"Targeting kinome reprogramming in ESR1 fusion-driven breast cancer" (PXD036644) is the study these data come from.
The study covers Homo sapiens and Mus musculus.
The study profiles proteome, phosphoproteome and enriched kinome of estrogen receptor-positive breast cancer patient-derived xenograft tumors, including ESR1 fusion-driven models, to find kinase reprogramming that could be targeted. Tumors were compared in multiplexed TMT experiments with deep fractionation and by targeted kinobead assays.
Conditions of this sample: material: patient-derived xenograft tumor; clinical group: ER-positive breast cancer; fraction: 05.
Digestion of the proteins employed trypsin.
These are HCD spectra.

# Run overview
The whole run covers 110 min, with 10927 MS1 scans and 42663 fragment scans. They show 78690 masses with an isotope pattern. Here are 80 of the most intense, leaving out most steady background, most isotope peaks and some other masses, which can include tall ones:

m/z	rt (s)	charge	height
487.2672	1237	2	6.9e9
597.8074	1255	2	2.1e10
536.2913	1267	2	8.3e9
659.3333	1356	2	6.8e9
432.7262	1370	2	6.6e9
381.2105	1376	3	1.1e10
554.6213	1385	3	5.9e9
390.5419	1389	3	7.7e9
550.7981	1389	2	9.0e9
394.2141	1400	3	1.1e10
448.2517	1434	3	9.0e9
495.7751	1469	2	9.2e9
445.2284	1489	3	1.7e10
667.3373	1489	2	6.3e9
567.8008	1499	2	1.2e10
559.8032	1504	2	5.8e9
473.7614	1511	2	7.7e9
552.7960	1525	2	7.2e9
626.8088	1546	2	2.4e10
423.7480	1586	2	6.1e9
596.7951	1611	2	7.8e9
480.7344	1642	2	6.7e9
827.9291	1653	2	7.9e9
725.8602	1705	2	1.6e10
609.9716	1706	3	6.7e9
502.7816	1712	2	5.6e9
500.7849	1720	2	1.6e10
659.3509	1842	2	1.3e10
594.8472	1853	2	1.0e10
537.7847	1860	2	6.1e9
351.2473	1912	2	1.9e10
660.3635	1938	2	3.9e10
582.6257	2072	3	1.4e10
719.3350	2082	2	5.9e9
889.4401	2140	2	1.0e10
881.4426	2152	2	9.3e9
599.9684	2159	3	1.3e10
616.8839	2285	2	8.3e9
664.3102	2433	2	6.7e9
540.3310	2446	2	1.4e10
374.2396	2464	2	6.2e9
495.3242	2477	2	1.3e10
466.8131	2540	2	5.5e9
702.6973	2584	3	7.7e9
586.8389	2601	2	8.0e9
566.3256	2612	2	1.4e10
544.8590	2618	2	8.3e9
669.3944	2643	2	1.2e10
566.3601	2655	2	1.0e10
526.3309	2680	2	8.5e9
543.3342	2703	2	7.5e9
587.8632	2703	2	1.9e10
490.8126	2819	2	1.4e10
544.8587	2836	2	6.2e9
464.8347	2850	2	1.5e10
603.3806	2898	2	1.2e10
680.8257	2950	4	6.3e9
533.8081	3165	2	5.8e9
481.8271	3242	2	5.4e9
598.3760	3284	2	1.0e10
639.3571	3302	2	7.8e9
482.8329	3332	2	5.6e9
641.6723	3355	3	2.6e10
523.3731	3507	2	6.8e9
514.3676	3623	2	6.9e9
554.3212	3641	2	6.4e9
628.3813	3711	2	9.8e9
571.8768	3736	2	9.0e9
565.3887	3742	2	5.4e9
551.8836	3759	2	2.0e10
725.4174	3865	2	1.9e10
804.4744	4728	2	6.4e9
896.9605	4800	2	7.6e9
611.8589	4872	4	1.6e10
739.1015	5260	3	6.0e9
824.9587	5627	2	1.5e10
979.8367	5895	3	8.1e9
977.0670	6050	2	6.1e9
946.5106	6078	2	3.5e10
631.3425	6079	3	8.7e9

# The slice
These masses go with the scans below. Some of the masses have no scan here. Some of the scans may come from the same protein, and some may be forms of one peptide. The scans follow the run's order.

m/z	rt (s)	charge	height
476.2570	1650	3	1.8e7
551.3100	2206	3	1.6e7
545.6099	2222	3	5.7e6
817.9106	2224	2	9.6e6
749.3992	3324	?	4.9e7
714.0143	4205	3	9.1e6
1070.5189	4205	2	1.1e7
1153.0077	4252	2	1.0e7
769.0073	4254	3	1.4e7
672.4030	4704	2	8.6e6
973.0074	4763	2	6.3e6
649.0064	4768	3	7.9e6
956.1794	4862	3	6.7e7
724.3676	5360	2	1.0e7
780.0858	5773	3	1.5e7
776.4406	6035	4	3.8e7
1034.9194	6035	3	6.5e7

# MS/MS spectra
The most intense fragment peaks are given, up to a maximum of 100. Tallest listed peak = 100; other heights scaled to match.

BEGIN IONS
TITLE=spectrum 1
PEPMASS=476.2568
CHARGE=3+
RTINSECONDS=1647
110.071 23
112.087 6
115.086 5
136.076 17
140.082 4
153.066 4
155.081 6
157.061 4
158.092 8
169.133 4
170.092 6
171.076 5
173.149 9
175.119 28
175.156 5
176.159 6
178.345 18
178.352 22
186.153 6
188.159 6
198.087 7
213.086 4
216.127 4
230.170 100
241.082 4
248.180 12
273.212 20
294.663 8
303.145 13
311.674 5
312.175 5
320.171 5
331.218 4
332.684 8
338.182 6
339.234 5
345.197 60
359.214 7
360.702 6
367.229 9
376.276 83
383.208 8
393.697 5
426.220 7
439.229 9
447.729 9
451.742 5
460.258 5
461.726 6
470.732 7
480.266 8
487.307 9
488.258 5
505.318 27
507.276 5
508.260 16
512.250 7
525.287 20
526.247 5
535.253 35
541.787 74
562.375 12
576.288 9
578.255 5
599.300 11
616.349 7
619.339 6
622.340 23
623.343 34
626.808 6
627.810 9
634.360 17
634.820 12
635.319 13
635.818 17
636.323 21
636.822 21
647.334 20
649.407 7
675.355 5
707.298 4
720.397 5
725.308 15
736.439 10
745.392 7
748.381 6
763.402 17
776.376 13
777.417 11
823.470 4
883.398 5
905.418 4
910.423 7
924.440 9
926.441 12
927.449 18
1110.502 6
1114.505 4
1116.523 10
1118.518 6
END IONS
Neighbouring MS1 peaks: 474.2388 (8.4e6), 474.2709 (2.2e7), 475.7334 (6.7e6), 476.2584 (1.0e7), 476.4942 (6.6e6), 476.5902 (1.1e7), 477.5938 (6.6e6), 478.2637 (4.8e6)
Peptide call: (+229.16)-DYREEEK(+229.16)
ID confidence: high, 99%
From: Cytochrome b5 reductase 4 (CYB5R4, Q7L1T6)
Matched peaks: whole tag = 230.170; y1 = 376.276; y6^2 = 541.787; b1 = 345.197; y2 = 505.318; b3-NH3 = 647.334; y4 = 763.402; y3 = 634.360; imm. Y = 136.076; b2 = 508.260; b4-NH3 = 776.376; y2-H2O = 487.307; a2 = 480.266; b3^2 = 332.684; y4-H2O = 745.392; y3-H2O = 616.349; imm. R-NH3 = 112.087; b5^2 = 461.726; y5^2 = 460.258; y5-NH3^2 = 451.742; YREE internal = 578.255; b6^2 = 526.247; b5-NH3 = 905.418

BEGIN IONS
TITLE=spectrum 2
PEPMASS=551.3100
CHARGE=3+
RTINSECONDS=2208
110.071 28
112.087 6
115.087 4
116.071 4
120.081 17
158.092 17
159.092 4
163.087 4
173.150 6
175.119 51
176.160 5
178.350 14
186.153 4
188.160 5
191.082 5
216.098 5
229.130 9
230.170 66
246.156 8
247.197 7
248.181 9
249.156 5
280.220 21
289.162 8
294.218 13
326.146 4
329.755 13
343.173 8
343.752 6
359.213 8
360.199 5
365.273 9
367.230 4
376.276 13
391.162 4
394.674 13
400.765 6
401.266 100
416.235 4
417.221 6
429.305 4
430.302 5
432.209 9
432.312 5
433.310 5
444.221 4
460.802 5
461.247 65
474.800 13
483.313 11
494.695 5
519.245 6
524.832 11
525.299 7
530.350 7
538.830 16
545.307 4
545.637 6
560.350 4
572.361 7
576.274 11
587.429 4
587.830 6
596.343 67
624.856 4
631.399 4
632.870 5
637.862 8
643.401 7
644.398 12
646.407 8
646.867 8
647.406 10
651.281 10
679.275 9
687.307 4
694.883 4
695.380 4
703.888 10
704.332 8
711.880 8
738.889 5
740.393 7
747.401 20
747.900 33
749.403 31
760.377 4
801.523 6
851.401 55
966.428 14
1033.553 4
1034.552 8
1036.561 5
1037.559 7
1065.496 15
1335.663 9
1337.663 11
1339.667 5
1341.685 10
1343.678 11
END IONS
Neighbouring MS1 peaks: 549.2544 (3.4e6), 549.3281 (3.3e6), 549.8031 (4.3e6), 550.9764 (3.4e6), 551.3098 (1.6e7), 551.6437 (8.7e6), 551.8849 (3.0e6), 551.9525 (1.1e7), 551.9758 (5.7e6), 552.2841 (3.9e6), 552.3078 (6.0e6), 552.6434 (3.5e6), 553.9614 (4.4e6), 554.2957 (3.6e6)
Peptide call: (+229.16)-K(+229.16)VDFQDTNAR
ID confidence: high, 99%
From: UV-stimulated scaffold protein A (UVSSA, Q2YD98)
Matched peaks: b3^2 = 401.266; b6^2 = 596.343; whole tag = 230.170; y4 = 461.247; y7 = 851.401; y1 = 175.119; y1-NH3 = 158.092; imm. F = 120.081; b5^2 = 538.830; y9 = 1065.496; y8 = 966.428; b1^2 = 294.218; b4^2 = 474.800; y5 = 576.274; b8^2 = 703.888; y2-NH3 = 229.130; b7^2 = 646.867; y3-NH3 = 343.173; b7-H2O^2 = 637.862; y6 = 704.332; y2 = 246.156; b6-NH3^2 = 587.830; b3 = 801.523; imm. R-NH3 = 112.087; b2^2 = 343.752; prec-NH3^3 = 545.637; y3 = 360.199; TN internal = 216.098; b8-NH3^2 = 695.380; b1 = 587.429; prec-H2O^3 = 545.307; y6-NH3 = 687.307; y4-NH3 = 444.221; DFQ internal = 391.162; b8-H2O^2 = 694.883

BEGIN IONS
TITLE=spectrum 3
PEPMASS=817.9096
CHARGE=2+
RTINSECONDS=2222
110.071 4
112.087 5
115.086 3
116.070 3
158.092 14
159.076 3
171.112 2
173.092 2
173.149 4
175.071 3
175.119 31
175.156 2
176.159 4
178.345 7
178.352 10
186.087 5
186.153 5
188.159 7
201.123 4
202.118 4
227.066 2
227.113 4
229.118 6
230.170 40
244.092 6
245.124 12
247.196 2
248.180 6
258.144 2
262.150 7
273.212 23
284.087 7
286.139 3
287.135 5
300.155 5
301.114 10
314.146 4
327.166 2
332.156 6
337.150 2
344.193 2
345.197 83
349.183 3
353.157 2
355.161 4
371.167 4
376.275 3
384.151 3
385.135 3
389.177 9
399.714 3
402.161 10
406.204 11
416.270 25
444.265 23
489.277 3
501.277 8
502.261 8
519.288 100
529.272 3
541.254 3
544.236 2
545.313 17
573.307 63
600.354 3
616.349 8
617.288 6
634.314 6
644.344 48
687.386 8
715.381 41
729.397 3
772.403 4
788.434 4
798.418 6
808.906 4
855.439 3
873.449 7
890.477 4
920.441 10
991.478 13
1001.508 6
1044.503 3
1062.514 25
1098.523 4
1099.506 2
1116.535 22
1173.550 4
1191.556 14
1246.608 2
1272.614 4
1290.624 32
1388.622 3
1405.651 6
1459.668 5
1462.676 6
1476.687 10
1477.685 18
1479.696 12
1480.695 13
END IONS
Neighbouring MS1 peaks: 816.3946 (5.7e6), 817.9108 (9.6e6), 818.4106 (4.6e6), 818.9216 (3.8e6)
Peptide call: (+229.16)-DVEAATGQDLGSSR
ID confidence: high, 99%
From: UV-stimulated scaffold protein A (UVSSA, Q2YD98)
Matched peaks: y5 = 519.288; b1 = 345.197; b3 = 573.307; b4 = 644.344; b5 = 715.381; whole tag = 230.170; y13 = 1290.624; y1 = 175.119; a2 = 416.270; y11 = 1062.514; b2 = 444.265; b9 = 1116.535; a3 = 545.313; y12 = 1191.556; y1-NH3 = 158.092; y10 = 991.478; y2-NH3 = 245.124; y4 = 406.204; TGQD internal = 402.161; y9 = 920.441; GQD internal = 301.114; y4-NH3 = 389.177; a4 = 616.349; y5-NH3 = 502.261; y5-H2O = 501.277; a5 = 687.386; b7 = 873.449; y2 = 262.150; y3-NH3 = 332.156; y6 = 634.314; VE internal = 229.118; y6-NH3 = 617.288; b8 = 1001.508; QD internal = 244.092; b6-H2O = 798.418; imm. R-NH3 = 112.087; GQ internal = 186.087; TGQ internal = 287.135; VEA internal = 300.155; y13-H2O = 1272.614; y12-H2O = 1173.550; VE-CO internal = 201.123; b9-H2O = 1098.523; prec-H2O^2 = 808.906; b7-H2O = 855.439; y11-H2O = 1044.503; y3 = 349.183; DLG internal = 286.139; SS internal = 175.071; TG internal = 159.076; b9-NH3 = 1099.506; LGS internal = 258.144; AT internal = 173.092; LG internal = 171.112

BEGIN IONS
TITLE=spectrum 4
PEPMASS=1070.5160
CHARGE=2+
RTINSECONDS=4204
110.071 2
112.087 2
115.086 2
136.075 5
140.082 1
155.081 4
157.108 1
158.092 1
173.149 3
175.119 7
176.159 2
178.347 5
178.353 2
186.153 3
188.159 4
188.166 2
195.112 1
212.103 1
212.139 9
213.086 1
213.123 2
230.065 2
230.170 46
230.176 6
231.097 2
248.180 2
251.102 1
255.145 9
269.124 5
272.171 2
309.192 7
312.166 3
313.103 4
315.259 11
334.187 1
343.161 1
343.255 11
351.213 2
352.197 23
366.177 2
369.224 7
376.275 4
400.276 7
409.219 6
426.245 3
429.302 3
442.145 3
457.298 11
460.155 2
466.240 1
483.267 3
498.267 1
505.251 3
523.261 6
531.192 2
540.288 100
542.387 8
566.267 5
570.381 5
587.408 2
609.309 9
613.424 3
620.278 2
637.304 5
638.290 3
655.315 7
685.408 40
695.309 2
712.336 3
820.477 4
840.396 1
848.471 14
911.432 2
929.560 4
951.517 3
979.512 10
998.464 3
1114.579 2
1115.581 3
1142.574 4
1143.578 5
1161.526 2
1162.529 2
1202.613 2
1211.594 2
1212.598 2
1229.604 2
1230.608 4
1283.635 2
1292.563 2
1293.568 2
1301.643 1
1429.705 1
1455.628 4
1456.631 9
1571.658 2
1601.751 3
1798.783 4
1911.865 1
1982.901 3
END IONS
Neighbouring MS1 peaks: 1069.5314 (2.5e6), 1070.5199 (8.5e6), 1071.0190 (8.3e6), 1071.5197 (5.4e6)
Peptide call: (+229.16)-LGGLDYMYSAQGN(+0.98)GGGPPR
ID confidence: high, 99%
From: N-terminal kinase-like protein (SCYL1, Q96KG9)
Matched peaks: y6 = 540.288; whole tag = 230.170; b5 = 685.408; y3-NH3 = 352.197; b6 = 848.471; b3 = 457.298; a1 = 315.259; b1 = 343.255; b7 = 979.512; y2-NH3 = 255.145; a4 = 542.387; y3 = 369.224; y1 = 175.119; y7 = 655.315; b2 = 400.276; y6-NH3 = 523.261; y4-NH3 = 409.219; imm. Y = 136.075; GGGP internal = 269.124; b4 = 570.381; b8 isotope = 1143.578; a6 = 820.477; b8 = 1142.574; GP internal = 155.081; y14 = 1455.628; y4 = 426.245; y8 = 712.336; a7 = 951.517; y11 = 998.464; y5 = 483.267; y7-NH3 = 638.290; a3 = 429.302; y2 = 272.171; b9-H2O isotope = 1212.598; y12 isotope = 1162.529; y12 = 1161.526; y8-NH3 = 695.309; y10 = 911.432; b9 = 1229.604; a8 = 1114.579; y13 isotope = 1293.568; imm. R-NH3 = 112.087; b9-H2O = 1211.594; y3-H2O = 351.213; y13 = 1292.563; PP internal = 195.112; y1-NH3 = 158.092; y5-NH3 = 466.240; GGP internal = 212.103; YS internal = 251.102; y9 = 840.396; GGLD internal = 343.161; y1-H2O = 157.108

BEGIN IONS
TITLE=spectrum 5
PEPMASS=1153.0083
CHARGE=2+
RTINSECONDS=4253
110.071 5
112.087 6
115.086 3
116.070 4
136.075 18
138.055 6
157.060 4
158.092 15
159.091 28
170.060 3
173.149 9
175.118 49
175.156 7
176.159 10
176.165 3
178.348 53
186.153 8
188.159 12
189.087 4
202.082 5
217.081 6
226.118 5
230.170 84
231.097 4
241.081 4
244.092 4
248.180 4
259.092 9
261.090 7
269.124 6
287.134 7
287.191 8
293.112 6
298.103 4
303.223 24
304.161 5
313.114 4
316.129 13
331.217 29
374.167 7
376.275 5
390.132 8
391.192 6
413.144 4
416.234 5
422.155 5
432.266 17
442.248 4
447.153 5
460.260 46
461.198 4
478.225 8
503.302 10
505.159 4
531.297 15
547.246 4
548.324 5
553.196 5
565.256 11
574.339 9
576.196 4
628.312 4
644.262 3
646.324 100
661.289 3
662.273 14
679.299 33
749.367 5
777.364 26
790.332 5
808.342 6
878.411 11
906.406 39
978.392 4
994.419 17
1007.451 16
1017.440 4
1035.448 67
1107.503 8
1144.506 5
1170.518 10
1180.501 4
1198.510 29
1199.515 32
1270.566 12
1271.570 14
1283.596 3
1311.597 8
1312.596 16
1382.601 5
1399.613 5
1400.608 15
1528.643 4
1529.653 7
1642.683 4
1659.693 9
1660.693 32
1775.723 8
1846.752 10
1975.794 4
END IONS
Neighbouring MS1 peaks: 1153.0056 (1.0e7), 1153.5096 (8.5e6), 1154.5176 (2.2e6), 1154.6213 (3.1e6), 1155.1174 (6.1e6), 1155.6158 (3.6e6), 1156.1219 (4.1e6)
Peptide call: (+229.16)-TEADMEEYIWENSSSER
ID confidence: high, 99%
From: Small ribosomal subunit protein mS35 (MRPS35, P82673)
Matched peaks: b4 = 646.324; whole tag = 230.170; b7 = 1035.448; y1 = 175.118; b2 = 460.260; b6 = 906.406; y6 = 679.299; b8 isotope = 1199.515; b1 = 331.217; b8 = 1198.510; imm. W = 159.091; b5 = 777.364; a1 = 303.223; imm. Y = 136.075; y8 = 994.419; a2 = 432.266; a7 = 1007.451; b3 = 531.297; y1-NH3 = 158.092; y10 isotope = 1271.570; y6-NH3 = 662.273; WE internal = 316.129; y10 = 1270.566; a6 = 878.411; y5 = 565.256; a8 = 1170.518; a3 = 503.302; y13 = 1659.693; EE internal = 259.092; MEE internal = 390.132; y4 = 478.225; b9 = 1311.597; y9 = 1107.503; ME internal = 261.090; y3-NH3 = 374.167; y2-NH3 = 287.134; y7 = 808.342; y3 = 391.192; SE internal = 217.081; imm. R-NH3 = 112.087; EY internal = 293.112; a5 = 749.367; NS internal = 202.082; y2 = 304.161; MEEY internal = 553.196; EEY internal = 422.155; y11 = 1399.613; y7-H2O = 790.332; EADM internal = 447.153; DMEE internal = 505.159; b2-H2O = 442.248; EN internal = 244.092; b8-H2O = 1180.501; SE-CO internal = 189.087; EE-CO internal = 231.097; y5-H2O = 547.246; b7-H2O = 1017.440; y12 = 1528.643; y4-NH3 = 461.198; EE-H2O internal = 241.081; b4-H2O = 628.312; y6-H2O = 661.289; a9 = 1283.596

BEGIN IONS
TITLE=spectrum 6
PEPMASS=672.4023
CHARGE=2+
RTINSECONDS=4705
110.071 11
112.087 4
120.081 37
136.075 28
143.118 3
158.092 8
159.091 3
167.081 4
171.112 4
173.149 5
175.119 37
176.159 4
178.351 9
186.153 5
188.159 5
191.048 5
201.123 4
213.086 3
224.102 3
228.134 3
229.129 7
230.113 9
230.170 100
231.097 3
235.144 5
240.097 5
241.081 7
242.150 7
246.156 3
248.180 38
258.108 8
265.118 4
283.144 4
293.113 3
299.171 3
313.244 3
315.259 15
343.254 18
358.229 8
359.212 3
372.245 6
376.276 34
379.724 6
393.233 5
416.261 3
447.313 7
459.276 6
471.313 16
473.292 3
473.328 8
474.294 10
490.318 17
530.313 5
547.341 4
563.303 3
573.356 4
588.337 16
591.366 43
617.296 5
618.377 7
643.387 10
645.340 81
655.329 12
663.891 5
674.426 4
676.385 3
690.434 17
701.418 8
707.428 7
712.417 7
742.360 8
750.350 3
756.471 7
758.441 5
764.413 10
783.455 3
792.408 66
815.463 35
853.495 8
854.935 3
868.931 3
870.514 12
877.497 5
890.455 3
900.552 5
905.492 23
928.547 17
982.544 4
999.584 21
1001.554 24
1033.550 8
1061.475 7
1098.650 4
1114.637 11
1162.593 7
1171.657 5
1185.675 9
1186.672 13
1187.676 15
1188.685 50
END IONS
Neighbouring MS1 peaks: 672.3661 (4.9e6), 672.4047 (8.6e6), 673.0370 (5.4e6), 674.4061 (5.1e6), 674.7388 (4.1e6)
Peptide call: (+229.16)-LMNLGGLAVAR
ID confidence: high, 99%
From: Transgelin-2 (TAGLN2, P37802)
Matched peaks: whole tag = 230.170; y1 = 175.119; b6 = 815.463; y10 = 1001.554; b8 = 999.584; b1 = 343.254; b7 = 928.547; b3 = 588.337; a1 = 315.259; y9 = 870.514; y7 = 643.387; b2 = 474.294; y9-NH3 = 853.495; y1-NH3 = 158.092; b4 = 701.418; y8 = 756.471; GLA internal = 242.150; y2-NH3 = 229.129; b5 = 758.441; a7 = 900.552; prec-NH3^2 = 663.891; b9 = 1098.650; imm. R-NH3 = 112.087; y2 = 246.156; LGG internal = 228.134; y4 = 416.261; GGLA internal = 299.171

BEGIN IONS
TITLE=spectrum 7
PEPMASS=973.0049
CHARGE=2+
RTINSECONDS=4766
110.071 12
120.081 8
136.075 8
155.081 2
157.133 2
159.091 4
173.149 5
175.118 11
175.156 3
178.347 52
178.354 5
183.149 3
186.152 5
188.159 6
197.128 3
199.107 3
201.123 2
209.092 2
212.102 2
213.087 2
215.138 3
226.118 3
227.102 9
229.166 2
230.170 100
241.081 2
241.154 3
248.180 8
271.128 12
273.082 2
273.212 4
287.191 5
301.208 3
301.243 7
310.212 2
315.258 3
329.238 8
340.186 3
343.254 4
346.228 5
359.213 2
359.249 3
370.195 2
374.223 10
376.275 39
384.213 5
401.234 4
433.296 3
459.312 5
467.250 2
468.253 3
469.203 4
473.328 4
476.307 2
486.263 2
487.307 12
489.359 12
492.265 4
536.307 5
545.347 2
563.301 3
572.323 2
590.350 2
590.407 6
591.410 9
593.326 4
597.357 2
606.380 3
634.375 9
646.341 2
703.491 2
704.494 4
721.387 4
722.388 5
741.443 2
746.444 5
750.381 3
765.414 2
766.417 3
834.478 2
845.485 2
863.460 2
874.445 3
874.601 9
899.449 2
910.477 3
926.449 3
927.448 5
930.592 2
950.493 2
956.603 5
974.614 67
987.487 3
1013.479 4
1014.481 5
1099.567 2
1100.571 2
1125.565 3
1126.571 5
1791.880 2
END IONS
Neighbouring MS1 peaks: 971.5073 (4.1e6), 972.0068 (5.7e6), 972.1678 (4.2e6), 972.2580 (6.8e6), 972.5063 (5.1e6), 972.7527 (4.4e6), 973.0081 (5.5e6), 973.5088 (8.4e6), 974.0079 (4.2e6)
Peptide call: (+229.16)-GSLFMC(+57.02)SIVQGC(+57.02)K(+229.16)
ID confidence: high, 99%
From: E3 ubiquitin-protein ligase Hakai (CBLL1, Q75N03)
Matched peaks: whole tag = 230.170; y1 = 376.275; b3 = 487.307; b2 = 374.223; b4 = 634.375; imm. F = 120.081; y2 = 536.307; a3 = 459.312; a2 = 346.228; b1 = 287.191; y3 = 593.326; y4 = 721.387; b8 = 1125.565; a4 = 606.380; y1-NH3 = 359.249; b5 = 765.414

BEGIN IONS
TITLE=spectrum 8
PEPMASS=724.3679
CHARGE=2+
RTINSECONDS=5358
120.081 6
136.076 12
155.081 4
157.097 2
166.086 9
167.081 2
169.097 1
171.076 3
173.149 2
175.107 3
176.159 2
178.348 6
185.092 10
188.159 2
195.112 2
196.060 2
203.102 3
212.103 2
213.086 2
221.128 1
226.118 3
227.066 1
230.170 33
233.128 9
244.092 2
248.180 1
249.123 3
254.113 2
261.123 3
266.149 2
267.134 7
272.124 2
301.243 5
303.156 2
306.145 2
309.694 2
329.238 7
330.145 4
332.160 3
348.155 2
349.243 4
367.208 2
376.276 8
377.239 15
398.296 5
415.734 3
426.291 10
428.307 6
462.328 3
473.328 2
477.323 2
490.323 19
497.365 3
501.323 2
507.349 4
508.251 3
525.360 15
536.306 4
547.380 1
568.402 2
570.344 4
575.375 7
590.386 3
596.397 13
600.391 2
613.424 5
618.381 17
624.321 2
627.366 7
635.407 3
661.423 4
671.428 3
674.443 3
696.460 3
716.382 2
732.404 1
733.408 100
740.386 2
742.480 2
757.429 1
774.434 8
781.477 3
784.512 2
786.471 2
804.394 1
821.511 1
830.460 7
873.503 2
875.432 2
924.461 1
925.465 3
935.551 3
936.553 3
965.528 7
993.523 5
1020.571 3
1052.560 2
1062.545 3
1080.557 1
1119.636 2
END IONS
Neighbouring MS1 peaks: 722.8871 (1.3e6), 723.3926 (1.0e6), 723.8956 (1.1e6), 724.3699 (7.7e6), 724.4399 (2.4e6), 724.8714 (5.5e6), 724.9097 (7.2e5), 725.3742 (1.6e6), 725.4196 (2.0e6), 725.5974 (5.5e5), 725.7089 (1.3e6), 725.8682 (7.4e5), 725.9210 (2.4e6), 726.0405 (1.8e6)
Peptide call: (+229.16)-FLQDPYSTTF
ID confidence: high, 99%
From: TBC1 domain family member 17 (TBC1D17, Q9HA65)
Matched peaks: b4 = 733.408; whole tag = 230.170; b2 = 490.323; b3 = 618.381; b1 = 377.239; imm. Y = 136.076; DP-CO internal = 185.092; PY-CO internal = 233.128; y1 = 166.086; a6 = 965.528; y2 = 267.134; b5 = 830.460; imm. F = 120.081; b6 = 993.523; PYS-H2O internal = 330.145; a1 = 349.243; b7-H2O = 1062.545; a2 = 462.328; TT-CO internal = 175.107; a3 = 590.386; y2-H2O = 249.123; PY internal = 261.123; TT internal = 203.102; b4-NH3 = 716.382; PYS internal = 348.155; a7 = 1052.560; QD internal = 244.092; DP internal = 213.086; b7 = 1080.557

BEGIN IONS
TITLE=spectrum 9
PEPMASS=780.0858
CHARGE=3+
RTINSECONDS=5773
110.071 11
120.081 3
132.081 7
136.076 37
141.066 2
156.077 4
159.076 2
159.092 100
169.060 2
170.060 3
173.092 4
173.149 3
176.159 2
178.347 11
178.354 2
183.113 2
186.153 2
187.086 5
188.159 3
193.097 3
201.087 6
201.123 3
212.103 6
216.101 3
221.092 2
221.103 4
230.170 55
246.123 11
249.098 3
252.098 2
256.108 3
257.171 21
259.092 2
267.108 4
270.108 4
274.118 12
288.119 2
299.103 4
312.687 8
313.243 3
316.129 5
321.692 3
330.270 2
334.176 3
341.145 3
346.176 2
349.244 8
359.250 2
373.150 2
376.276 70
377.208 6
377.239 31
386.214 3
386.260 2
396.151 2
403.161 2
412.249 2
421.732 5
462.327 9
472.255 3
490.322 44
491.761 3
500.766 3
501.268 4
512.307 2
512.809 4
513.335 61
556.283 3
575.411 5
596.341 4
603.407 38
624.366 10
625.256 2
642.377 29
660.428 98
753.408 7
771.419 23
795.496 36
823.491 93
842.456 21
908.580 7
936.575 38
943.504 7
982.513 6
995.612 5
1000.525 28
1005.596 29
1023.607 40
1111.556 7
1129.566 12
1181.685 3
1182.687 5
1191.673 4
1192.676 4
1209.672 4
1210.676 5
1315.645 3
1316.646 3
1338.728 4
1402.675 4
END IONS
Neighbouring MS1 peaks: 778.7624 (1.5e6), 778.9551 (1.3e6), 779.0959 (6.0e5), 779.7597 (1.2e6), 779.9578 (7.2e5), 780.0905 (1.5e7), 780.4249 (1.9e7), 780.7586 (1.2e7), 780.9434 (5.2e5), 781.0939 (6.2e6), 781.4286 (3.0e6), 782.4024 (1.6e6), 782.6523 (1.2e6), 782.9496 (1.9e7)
Peptide call: (+229.16)-FLLGYLSWEGTAEEHK(+229.16)
ID confidence: high, 99%
From: TBC1 domain family member 17 (TBC1D17, Q9HA65)
Matched peaks: imm. W = 159.092; b4 = 660.428; b5 = 823.491; y1 = 376.276; y2 = 513.335; whole tag = 230.170; b2 = 490.322; b7 = 1023.607; b6 = 936.575; b3 = 603.407; imm. Y = 136.076; a5 = 795.496; b1 = 377.239; b7-H2O = 1005.596; y3 = 642.377; y7 = 1000.525; y4 = 771.419; y2^2 = 257.171; y5 = 842.456; SW internal = 274.118; y8 = 1129.566; imm. H = 110.071; SW-CO internal = 246.123; y3-H2O = 624.366; a2 = 462.327; y3-H2O^2 = 312.687; a1 = 349.244; y8-H2O = 1111.556; a6 = 908.580; y6 = 943.504; y4-H2O = 753.408; y4-H2O^2 = 377.208; y7-H2O = 982.513; AE internal = 201.087; a7 = 995.612; y5^2 = 421.732; WE internal = 316.129; a3 = 575.411; EGT-H2O internal = 270.108; TA internal = 173.092; EH internal = 267.108; y10 = 1402.675; b8-H2O isotope = 1192.676; b8-H2O = 1191.673; b9 = 1338.728; y7^2 isotope = 501.268; LS internal = 201.123; y7^2 = 500.766; GY-CO internal = 193.097; y9 isotope = 1316.646; y9 = 1315.645; y6^2 = 472.255; EH-H2O internal = 249.098; y7-H2O^2 = 491.761; imm. F = 120.081; LGY internal = 334.176; y3^2 = 321.692; SW-H2O internal = 256.108; y4^2 = 386.214; y8-H2O^2 = 556.283; SWE internal = 403.161; WEG internal = 373.150; EE internal = 259.092; y1-NH3 = 359.250; GT internal = 159.076; LS-H2O internal = 183.113; EEH internal = 396.151; GT-H2O internal = 141.066; GY internal = 221.092; EGT internal = 288.119

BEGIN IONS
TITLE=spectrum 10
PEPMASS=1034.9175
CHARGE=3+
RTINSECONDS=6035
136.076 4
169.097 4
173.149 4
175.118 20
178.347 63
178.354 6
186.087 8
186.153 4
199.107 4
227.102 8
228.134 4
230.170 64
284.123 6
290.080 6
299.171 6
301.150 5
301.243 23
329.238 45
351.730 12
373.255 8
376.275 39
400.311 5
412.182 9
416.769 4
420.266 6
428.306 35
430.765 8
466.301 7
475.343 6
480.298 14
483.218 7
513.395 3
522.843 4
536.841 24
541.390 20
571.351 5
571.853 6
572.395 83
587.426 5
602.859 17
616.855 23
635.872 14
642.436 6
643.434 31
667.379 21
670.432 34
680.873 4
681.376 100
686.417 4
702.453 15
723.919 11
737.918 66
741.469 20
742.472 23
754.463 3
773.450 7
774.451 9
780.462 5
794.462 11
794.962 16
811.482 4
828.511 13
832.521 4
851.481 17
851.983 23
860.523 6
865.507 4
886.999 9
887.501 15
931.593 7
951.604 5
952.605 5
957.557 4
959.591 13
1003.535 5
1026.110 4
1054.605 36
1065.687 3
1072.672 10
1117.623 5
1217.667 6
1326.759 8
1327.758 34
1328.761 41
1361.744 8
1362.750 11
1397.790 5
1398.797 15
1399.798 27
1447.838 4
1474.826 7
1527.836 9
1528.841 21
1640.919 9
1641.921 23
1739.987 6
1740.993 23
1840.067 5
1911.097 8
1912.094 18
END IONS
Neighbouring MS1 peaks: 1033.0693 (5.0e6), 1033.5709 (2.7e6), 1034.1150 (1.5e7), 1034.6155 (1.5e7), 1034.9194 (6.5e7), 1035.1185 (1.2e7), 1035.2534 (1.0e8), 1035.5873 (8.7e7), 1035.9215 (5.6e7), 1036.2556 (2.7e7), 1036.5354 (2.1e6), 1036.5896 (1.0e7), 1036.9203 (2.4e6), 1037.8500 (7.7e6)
Peptide call: (+229.16)-K(+229.16)DGTVLC(+57.02)ELINALYPEGQAPVK(+229.16)
ID confidence: high, 99%
From: Transgelin-2 (TAGLN2, P37802)
Matched peaks: b8^2 = 681.376; y3 = 572.395; b9^2 = 737.918; whole tag = 230.170; y1 = 376.275; y8 = 1054.605; y4 = 643.434; b6^2 = 536.841; b11^2 isotope = 851.983; b7^2 = 616.855; b3-H2O = 741.469; b11^2 = 851.481; b10^2 isotope = 794.962; b2 = 702.453; b12^2 isotope = 887.501; b5^2 = 480.298; y6 = 828.511; b5 = 959.591; b2^2 = 351.730; b8 isotope = 1362.750; b10^2 = 794.462; b6 = 1072.672; PEGQ internal = 412.182; b12^2 = 886.999; b8 = 1361.744; b4^2 = 430.765; a5 = 931.593; b9 = 1474.826; PEGQA internal = 483.218; y9 = 1217.667; PEG internal = 284.123; y2 = 475.343; INA internal = 299.171; b4 = 860.523; b1 = 587.426; imm. Y = 136.076; y7 = 957.557; a4 = 832.521; y6-NH3 = 811.482; y5-NH3 = 754.463

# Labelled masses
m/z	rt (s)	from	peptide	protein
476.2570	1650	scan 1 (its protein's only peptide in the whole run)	(+229.16)-DYREEEK(+229.16)	CYB5R4 (rests on one peptide)
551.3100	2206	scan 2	(+229.16)-K(+229.16)VDFQDTNAR	UVSSA
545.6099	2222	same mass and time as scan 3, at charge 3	(+229.16)-DVEAATGQDLGSSR	UVSSA
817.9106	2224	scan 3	(+229.16)-DVEAATGQDLGSSR	UVSSA
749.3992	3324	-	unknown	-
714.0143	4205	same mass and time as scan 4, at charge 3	(+229.16)-LGGLDYMYSAQGN(+0.98)GGGPPR	SCYL1
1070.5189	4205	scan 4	(+229.16)-LGGLDYMYSAQGN(+0.98)GGGPPR	SCYL1
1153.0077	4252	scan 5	(+229.16)-TEADMEEYIWENSSSER	MRPS35
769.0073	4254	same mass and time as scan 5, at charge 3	(+229.16)-TEADMEEYIWENSSSER	MRPS35
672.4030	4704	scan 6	(+229.16)-LMNLGGLAVAR	TAGLN2
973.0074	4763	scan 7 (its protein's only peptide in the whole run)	(+229.16)-GSLFMC(+57.02)SIVQGC(+57.02)K(+229.16)	CBLL1 (rests on one peptide)
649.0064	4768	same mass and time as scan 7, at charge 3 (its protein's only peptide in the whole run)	(+229.16)-GSLFMC(+57.02)SIVQGC(+57.02)K(+229.16)	CBLL1 (rests on one peptide)
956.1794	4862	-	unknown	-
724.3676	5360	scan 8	(+229.16)-FLQDPYSTTF	TBC1D17
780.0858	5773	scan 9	(+229.16)-FLLGYLSWEGTAEEHK(+229.16)	TBC1D17
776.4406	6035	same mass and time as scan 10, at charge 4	(+229.16)-K(+229.16)DGTVLC(+57.02)ELINALYPEGQAPVK(+229.16)	TAGLN2
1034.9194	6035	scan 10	(+229.16)-K(+229.16)DGTVLC(+57.02)ELINALYPEGQAPVK(+229.16)	TAGLN2

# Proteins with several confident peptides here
- Scans 2 and 3: 2 peptides of UV-stimulated scaffold protein A (UVSSA, Q2YD98). These scans cover residues 143-152 and 630-643 of its 709 residues.
- Scans 6 and 10: 2 peptides of Transgelin-2 (TAGLN2, P37802). These scans cover residues 57-78 and 129-139 of its 199 residues.
- Scans 8 and 9: 2 peptides of TBC1 domain family member 17 (TBC1D17, Q9HA65). These scans cover residues 215-224 and 322-337 of its 648 residues.